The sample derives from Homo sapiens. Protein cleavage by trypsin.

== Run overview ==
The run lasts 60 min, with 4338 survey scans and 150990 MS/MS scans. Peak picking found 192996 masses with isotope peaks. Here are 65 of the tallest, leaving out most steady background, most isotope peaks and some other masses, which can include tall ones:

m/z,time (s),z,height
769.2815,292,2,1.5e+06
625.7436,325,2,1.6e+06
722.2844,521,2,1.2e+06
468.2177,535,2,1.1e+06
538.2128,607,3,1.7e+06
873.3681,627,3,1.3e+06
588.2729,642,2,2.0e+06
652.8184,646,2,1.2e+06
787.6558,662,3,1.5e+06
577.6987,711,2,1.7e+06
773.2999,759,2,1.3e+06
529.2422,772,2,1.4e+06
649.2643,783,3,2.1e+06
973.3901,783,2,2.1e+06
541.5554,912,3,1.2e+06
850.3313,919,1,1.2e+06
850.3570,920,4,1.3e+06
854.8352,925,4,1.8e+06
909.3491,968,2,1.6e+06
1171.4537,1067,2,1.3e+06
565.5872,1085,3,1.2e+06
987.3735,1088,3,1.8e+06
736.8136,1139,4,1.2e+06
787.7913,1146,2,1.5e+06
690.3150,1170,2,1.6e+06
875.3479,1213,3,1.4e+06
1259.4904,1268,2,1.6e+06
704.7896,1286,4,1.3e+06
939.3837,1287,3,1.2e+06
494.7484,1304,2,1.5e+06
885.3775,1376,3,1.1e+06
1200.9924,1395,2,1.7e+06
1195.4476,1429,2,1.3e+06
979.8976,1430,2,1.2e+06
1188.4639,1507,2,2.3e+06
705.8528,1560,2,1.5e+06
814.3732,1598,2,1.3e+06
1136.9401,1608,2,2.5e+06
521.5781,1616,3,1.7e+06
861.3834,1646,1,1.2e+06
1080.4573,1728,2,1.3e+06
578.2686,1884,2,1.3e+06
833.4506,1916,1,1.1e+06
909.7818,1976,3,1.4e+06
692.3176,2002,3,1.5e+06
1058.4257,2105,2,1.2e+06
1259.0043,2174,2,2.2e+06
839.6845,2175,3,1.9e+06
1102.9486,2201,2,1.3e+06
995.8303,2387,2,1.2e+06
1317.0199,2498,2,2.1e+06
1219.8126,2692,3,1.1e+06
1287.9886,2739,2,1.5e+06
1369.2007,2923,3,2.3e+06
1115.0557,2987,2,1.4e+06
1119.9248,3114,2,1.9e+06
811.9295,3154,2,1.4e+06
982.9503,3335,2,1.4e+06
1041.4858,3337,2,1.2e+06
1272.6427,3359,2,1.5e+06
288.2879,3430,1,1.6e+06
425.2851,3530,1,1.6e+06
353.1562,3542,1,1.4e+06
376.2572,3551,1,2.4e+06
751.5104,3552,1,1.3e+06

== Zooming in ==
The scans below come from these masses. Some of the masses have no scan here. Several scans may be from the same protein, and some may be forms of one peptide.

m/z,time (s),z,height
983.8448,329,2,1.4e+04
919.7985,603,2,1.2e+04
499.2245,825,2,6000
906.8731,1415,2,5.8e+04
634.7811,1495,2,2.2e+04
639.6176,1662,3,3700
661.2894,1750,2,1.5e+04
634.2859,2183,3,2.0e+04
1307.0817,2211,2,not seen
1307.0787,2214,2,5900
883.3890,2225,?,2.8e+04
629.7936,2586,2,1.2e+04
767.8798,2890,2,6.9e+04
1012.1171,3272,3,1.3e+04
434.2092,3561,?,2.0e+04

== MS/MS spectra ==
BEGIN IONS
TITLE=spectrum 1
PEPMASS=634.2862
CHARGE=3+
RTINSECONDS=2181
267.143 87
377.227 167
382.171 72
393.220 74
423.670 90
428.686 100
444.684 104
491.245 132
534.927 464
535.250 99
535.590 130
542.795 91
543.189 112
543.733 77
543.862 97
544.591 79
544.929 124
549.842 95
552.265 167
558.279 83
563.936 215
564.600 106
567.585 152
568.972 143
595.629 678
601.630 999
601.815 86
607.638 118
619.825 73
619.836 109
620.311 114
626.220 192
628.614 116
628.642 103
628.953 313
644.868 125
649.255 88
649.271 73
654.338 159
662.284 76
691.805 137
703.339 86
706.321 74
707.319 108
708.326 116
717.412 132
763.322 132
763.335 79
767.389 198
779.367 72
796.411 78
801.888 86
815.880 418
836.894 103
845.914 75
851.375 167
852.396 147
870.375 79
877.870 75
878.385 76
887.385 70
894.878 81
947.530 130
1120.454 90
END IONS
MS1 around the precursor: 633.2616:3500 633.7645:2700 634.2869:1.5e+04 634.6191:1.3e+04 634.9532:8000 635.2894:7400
Proposed sequence: ISS[+79.9663]KS[+79.9663]PGHMVILDQTK (75%); else IS[+79.9663]SKS[+79.9663]PGHMVILDQTK (25%)
The fragments leave the site open.
Ions assigned under the best match: 428.686 is b8-H3PO4 2+ | 491.245 is y4 | 542.795 is y9 2+ | 543.189 is b9 2+ | 543.733 is b10-H3PO4 2+ | 567.585 is y14 3+ | 601.630 is precursor-H3PO4 3+ | 619.836 is y11 2+ | 628.614 is precursor-NH3 3+ | 649.271 is b11 2+ | 654.338 is y12-H3PO4 2+ | 662.284 is b6-H3PO4 | 703.339 is y12 2+ | 717.412 is y6 | 763.335 is b13 2+ | 767.389 is y13 2+ | 801.888 is y14-H3PO4 2+ | 877.870 is b15 2+ | 947.530 is y8

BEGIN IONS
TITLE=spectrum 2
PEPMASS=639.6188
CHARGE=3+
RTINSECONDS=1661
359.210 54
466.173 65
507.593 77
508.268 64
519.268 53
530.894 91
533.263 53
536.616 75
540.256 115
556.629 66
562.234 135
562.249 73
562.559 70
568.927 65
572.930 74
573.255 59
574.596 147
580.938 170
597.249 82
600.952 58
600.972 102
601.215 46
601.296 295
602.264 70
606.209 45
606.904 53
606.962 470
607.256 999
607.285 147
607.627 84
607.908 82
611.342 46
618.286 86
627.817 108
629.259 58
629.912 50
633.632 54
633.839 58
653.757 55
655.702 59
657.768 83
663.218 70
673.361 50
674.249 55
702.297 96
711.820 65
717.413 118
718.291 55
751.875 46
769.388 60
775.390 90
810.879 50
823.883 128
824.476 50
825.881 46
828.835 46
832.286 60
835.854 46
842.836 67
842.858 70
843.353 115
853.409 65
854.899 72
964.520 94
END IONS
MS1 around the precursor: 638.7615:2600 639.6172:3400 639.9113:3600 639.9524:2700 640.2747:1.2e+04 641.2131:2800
Proposed sequence: ISS[+79.9663]KS[+79.9663]PGHM[+15.9949]VILDQTK (40%); else IS[+79.9663]SKS[+79.9663]PGHM[+15.9949]VILDQTK (40%); else IS[+79.9663]S[+79.9663]KSPGHM[+15.9949]VILDQTK (10%)
The fragments leave the site open.
Ions assigned under the best match: 359.210 is y6 2+ | 606.962 is precursor-H3PO4 3+ | 618.286 is precursor-CH4SO 3+ | 627.817 is y11 2+ | 633.632 is precursor-H2O 3+ | 663.218 is b5 | 717.413 is y6 | 775.390 is y13 2+ | 853.409 is y15-H3PO4 2+

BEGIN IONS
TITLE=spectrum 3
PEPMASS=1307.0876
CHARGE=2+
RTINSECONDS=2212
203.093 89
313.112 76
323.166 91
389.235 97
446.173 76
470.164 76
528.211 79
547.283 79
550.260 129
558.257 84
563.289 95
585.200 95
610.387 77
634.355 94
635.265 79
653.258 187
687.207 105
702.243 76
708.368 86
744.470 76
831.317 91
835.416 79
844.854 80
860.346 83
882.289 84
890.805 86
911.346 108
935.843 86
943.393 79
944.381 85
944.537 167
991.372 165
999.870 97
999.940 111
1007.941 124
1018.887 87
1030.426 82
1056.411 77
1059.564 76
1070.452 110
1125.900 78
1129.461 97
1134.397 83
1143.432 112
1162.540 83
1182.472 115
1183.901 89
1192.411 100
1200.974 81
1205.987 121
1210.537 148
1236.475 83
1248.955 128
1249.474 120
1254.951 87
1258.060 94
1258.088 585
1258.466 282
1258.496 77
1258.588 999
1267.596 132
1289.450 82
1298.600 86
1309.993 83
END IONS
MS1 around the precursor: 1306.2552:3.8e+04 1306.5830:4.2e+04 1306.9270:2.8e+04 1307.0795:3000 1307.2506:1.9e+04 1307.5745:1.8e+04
Proposed sequence: S[+79.9663]RSIEEEQEQEEDGGSQLILEK (80%); else SRS[+79.9663]IEEEQEQEEDGGSQLILEK (10%)
The fragments leave the site open.
Ions assigned under the best match: 389.235 is y3 | 653.258 is b5 | 911.346 is b7 | 935.843 is b16 2+ | 944.537 is y9 | 999.870 is b17 2+ | 1056.411 is b18 2+ | 1059.564 is y10 | 1070.452 is b9-H3PO4 | 1258.088 is precursor-H3PO4 2+ | 1258.588 is precursor-H3PO4 2+ isotope

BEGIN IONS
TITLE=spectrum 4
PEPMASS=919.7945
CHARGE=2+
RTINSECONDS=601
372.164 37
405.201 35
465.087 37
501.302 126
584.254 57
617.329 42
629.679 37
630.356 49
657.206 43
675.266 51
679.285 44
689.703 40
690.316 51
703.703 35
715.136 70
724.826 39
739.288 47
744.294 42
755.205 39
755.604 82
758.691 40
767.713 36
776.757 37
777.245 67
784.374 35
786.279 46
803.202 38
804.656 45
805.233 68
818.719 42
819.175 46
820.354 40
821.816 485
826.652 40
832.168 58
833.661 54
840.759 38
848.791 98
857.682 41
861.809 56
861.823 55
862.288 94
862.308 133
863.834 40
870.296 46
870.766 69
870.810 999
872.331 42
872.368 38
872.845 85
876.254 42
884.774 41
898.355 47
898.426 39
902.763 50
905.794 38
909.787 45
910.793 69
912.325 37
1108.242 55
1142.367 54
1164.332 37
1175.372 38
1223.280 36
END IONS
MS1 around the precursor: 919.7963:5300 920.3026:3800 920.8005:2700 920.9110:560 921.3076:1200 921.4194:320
Proposed sequence: GNDS[+79.9663]DGEGES[+79.9663]DDPEKK (90%)
Ions assigned: 501.302 is y4 | 657.206 is b7-H3PO4 | 776.757 is y13 2+ | 870.810 is precursor-H3PO4 2+ | 898.355 is y7 | 910.793 is precursor-H2O 2+ | 1108.242 is b10 | 1223.280 is b11

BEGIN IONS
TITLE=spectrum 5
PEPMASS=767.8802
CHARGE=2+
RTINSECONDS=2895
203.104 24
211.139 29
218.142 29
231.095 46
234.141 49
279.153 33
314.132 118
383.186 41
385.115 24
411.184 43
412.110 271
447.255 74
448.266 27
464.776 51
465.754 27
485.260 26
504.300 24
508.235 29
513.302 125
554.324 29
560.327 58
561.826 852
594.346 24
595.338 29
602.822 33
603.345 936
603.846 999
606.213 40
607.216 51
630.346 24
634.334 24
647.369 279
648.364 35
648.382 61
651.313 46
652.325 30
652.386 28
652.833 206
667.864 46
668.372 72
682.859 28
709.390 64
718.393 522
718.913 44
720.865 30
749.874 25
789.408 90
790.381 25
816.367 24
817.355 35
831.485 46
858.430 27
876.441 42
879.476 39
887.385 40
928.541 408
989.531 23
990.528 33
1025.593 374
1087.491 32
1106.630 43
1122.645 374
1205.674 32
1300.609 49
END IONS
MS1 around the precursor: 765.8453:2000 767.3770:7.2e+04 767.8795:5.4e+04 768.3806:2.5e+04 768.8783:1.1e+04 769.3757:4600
Proposed sequence: unknown

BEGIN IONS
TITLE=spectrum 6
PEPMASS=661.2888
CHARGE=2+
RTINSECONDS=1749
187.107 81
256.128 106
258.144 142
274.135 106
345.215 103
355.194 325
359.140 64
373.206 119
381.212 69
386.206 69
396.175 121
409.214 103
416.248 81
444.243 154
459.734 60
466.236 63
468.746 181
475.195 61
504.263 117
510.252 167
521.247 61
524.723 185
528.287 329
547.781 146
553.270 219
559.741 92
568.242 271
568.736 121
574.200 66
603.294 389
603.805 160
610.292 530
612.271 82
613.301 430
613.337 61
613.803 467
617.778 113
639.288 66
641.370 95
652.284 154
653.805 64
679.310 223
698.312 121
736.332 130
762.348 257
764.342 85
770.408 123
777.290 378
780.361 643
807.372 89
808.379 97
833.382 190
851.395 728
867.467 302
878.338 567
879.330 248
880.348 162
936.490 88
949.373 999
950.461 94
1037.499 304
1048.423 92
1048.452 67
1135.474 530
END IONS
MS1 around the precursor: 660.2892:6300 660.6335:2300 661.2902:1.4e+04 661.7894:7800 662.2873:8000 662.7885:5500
Proposed sequence: SVSVATS[+79.9663]GSGFSR (99%)
Ions assigned: 187.107 is b2 | 256.128 is b3-H2O | 258.144 is internal-SVA | 274.135 is b3 | 345.215 is a4 | 355.194 is b4-H2O | 373.206 is b4 | 409.214 is y3 | 416.248 is a5 | 444.243 is b5 | 466.236 is y4 | 475.195 is y9 2+ | 524.723 is y10 2+ | 553.270 is y5 | 568.242 is y11 2+ | 610.292 is y6 | 617.778 is y12 2+ | 652.284 is precursor-H2O 2+ | 679.310 is y7-H3PO4 | 777.290 is y7 | 780.361 is y8-H3PO4 | 851.395 is y9-H3PO4 | 878.338 is y8 | 949.373 is y9 | 950.461 is y10-H3PO4 | 1037.499 is y11-H3PO4 | 1048.452 is y10 | 1135.474 is y11

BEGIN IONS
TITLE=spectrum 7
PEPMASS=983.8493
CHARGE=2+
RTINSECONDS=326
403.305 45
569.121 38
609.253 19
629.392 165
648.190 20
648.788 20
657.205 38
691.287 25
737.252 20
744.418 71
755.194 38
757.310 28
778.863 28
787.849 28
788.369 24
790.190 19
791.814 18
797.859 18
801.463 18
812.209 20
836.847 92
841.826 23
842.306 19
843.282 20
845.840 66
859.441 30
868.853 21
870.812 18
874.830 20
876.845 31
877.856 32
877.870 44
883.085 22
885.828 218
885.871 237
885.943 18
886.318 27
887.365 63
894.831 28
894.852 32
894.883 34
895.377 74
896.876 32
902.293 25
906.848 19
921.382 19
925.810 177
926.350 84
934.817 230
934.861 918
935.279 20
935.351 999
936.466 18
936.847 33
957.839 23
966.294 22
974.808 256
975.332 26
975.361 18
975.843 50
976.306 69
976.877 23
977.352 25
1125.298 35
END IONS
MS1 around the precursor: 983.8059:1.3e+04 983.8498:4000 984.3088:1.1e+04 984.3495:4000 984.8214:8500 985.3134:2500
Proposed sequence: GNDS[+79.9663]DGEGES[+79.9663]DDPEKKK (99%)
Ions assigned: 403.305 is y3 | 569.121 is b5 | 629.392 is y5 | 657.205 is b7-H3PO4 | 691.287 is y12-NH3 2+ | 744.418 is y6 | 755.194 is b7 | 757.310 is y13 2+ | 791.814 is y14-H3PO4 2+ | 812.209 is b8 | 843.282 is b9-H3PO4 | 859.441 is y7 | 902.293 is b16-NH3 2+ | 934.861 is precursor-H3PO4 2+ | 975.332 is precursor-NH3 2+ | 1125.298 is b11-H3PO4

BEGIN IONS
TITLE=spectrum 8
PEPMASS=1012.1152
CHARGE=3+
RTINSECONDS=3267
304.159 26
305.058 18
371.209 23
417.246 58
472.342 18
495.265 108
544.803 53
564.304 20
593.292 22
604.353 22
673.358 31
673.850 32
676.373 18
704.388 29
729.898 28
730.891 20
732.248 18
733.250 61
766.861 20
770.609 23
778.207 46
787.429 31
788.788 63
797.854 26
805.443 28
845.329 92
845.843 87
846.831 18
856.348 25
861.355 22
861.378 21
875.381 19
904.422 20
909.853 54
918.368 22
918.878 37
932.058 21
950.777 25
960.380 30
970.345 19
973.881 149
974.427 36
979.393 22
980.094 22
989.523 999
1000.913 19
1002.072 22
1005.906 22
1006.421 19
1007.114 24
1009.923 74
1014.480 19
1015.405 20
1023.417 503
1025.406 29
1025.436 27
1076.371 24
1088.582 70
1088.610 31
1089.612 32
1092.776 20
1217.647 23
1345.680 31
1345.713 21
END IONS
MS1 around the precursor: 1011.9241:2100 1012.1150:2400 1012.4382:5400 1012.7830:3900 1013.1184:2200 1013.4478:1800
Proposed sequence: HS[+79.9663]GGDDEGLQEEELIEQVPSTTSVIER (90%)
Ions assigned: 304.159 is y2 | 417.246 is y3 | 495.265 is y9 2+ | 544.803 is y10 2+ | 673.358 is y12 2+ | 704.388 is y6 | 729.898 is y13 2+ | 732.248 is b13 2+ | 778.207 is b7 | 787.429 is y7-H2O | 788.788 is b14 2+ | 805.443 is y7 | 845.329 is b15 2+ | 909.853 is b16 2+ | 973.881 is b17 2+ | 974.427 is b18-H3PO4 2+ | 989.523 is y9 | 1023.417 is b18 2+ | 1076.371 is b10 | 1088.582 is y10 | 1345.680 is y12

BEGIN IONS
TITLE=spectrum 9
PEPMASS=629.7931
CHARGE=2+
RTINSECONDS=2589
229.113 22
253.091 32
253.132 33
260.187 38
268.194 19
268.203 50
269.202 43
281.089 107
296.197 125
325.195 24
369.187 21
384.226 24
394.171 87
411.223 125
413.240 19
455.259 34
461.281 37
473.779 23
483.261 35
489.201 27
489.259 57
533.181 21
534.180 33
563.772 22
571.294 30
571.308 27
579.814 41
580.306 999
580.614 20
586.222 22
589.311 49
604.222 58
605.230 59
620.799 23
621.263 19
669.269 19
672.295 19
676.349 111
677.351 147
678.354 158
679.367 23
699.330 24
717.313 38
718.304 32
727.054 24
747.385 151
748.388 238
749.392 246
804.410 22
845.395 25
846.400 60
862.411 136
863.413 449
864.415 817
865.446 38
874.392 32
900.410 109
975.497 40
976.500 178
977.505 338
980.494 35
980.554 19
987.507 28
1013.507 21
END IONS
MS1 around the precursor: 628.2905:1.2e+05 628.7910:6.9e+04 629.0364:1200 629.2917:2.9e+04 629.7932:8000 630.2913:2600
Proposed sequence: unidentified

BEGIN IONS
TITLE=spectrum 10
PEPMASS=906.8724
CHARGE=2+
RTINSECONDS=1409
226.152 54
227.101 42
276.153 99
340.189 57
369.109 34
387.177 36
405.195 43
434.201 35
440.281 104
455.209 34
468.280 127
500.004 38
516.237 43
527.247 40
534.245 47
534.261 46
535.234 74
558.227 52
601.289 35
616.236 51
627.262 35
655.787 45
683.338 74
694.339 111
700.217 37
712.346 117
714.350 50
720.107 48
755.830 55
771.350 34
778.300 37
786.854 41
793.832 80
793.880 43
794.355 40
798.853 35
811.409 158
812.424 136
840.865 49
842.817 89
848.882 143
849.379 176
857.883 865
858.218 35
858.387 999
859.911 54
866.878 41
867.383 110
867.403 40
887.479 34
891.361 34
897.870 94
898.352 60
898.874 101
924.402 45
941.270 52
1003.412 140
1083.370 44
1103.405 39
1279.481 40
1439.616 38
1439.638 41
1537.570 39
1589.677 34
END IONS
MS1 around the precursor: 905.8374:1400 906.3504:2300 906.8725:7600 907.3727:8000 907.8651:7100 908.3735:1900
Proposed sequence: WIMM[+15.9949]EAEGEWEEEK (65%); else WIM[+15.9949]MEAEGEWEEEK (25%)
The fragments leave the site open.
Ions assigned under the best match: 276.153 is y2 | 405.195 is y3 | 516.237 is y4-H2O | 534.245 is y4 | 849.379 is y6 | 897.870 is precursor-H2O 2+ | 898.352 is precursor-NH3 2+ | 1279.481 is b10 | 1537.570 is b12

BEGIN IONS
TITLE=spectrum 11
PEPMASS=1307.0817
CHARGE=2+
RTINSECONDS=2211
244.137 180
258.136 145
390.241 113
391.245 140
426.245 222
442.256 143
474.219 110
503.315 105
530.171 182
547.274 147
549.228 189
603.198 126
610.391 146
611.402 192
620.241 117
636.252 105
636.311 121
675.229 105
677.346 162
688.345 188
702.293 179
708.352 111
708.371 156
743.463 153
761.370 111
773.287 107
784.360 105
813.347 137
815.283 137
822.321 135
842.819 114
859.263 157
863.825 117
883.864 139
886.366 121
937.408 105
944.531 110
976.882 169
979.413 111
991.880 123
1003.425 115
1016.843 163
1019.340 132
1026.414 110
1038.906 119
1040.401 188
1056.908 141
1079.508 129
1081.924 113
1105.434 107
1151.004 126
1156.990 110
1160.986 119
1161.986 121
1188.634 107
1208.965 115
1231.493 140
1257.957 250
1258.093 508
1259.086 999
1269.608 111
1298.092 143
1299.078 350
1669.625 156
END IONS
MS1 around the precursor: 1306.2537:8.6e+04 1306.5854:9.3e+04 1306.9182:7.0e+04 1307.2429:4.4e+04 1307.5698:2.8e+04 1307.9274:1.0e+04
Proposed sequence: S[+79.9663]RSIEEEQEQEEDGGSQLILEK (55%)
Ions assigned: 426.245 is b4-H3PO4 | 743.463 is y6 | 863.825 is b14 2+ | 944.531 is y9 | 1160.986 is b20-NH3 2+ | 1258.093 is precursor-H3PO4 2+ | 1298.092 is precursor-H2O 2+ | 1669.625 is b13

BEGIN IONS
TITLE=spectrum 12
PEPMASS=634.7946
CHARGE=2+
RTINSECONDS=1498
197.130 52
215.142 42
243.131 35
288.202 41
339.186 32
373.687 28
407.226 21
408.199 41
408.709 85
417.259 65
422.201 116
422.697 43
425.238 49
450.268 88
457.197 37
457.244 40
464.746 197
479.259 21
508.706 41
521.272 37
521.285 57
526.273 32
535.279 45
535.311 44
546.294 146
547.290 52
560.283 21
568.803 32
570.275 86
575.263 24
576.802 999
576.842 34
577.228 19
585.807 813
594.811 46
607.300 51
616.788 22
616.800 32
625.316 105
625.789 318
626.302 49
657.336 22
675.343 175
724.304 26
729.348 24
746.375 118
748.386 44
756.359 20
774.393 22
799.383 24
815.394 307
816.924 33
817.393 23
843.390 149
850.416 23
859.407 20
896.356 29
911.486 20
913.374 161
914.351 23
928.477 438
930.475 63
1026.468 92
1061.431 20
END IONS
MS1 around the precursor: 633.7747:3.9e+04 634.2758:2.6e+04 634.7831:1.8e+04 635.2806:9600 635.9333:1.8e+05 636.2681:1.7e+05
Proposed sequence: ELLS[+79.9663]AEENKR (99%)
Ions assigned: 215.142 is a2 | 243.131 is b2 | 373.687 is y6 2+ | 408.199 is y7-H3PO4 2+ | 417.259 is y3 | 425.238 is b4-H3PO4 | 457.197 is y7 2+ | 464.746 is y8-H3PO4 2+ | 521.285 is y9-H3PO4 2+ | 546.294 is y4 | 570.275 is y9 2+ | 585.807 is precursor-H3PO4 2+ | 625.316 is b6-H3PO4 | 625.789 is precursor-H2O 2+ | 657.336 is y5-H2O | 675.343 is y5 | 729.348 is y6-NH3 | 746.375 is y6 | 815.394 is y7-H3PO4 | 896.356 is y7-NH3 | 913.374 is y7 | 928.477 is y8-H3PO4 | 1026.468 is y8

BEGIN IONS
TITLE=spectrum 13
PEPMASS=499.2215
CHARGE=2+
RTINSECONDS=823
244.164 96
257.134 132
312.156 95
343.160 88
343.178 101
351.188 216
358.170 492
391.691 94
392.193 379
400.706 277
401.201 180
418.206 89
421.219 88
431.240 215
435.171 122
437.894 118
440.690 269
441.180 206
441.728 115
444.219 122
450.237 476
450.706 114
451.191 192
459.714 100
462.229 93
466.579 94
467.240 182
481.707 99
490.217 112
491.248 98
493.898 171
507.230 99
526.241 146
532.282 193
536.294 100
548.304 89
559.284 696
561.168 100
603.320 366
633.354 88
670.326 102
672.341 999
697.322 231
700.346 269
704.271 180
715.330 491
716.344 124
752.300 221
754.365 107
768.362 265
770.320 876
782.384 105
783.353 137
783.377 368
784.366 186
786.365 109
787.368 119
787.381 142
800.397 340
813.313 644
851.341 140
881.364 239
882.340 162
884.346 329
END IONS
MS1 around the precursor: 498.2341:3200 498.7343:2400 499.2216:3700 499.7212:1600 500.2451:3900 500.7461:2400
Proposed sequence: VQS[+79.9663]ATHFK (99%)
Ions assigned: 400.706 is y7-H3PO4 2+ | 431.240 is y3 | 440.690 is y7-H2O 2+ | 441.180 is y7-NH3 2+ | 450.237 is precursor-H3PO4 2+ | 490.217 is precursor-H2O 2+ | 532.282 is y4 | 603.320 is y5 | 672.341 is y6-H3PO4 | 704.271 is b6 | 752.300 is y6-H2O | 770.320 is y6 | 800.397 is y7-H3PO4 | 851.341 is b7

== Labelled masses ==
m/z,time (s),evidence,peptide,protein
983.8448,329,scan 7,GNDS[+79.9663]DGEGES[+79.9663]DDPEKKK,VPS4B
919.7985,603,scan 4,GNDS[+79.9663]DGEGES[+79.9663]DDPEKK,VPS4B
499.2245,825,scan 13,VQS[+79.9663]ATHFK,VPS4B (or a close relative)
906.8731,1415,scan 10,WIMM[+15.9949]EAEGEWEEEK (site uncertain),MACF1
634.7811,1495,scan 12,ELLS[+79.9663]AEENKR,SLTM
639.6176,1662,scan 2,ISS[+79.9663]KS[+79.9663]PGHM[+15.9949]VILDQTK (site uncertain),SLTM
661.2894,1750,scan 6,SVSVATS[+79.9663]GSGFSR,FAM110C
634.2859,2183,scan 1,ISS[+79.9663]KS[+79.9663]PGHMVILDQTK (site uncertain),SLTM
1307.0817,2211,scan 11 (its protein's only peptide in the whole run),S[+79.9663]RSIEEEQEQEEDGGSQLILEK (uncertain),"MXRA5, if the peptide is right (rests on one peptide)"
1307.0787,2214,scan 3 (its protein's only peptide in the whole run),S[+79.9663]RSIEEEQEQEEDGGSQLILEK (site uncertain),MXRA5 (rests on one peptide)
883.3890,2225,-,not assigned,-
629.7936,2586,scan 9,not assigned,-
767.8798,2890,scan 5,not assigned,-
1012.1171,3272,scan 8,HS[+79.9663]GGDDEGLQEEELIEQVPSTTSVIER,FAM110C
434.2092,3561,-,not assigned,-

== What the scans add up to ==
- Scans 1, 2 and 12: 2 peptides of SAFB-like transcription modulator (SLTM, Q9NWH9). These scans cover residues 141-150 and 549-564 of its 1034 residues.
- Scans 4, 7 and 13: 3 peptides of Vacuolar protein sorting-associated protein 4B (VPS4B, O75351). These scans cover residues 99-115 and 356-363 of its 444 residues. 1 of the peptides could also come from a close relative.
- Scans 6 and 8: 2 peptides of Protein FAM110C (FAM110C, Q1W6H9). These scans cover residues 250-289 of its 321 residues.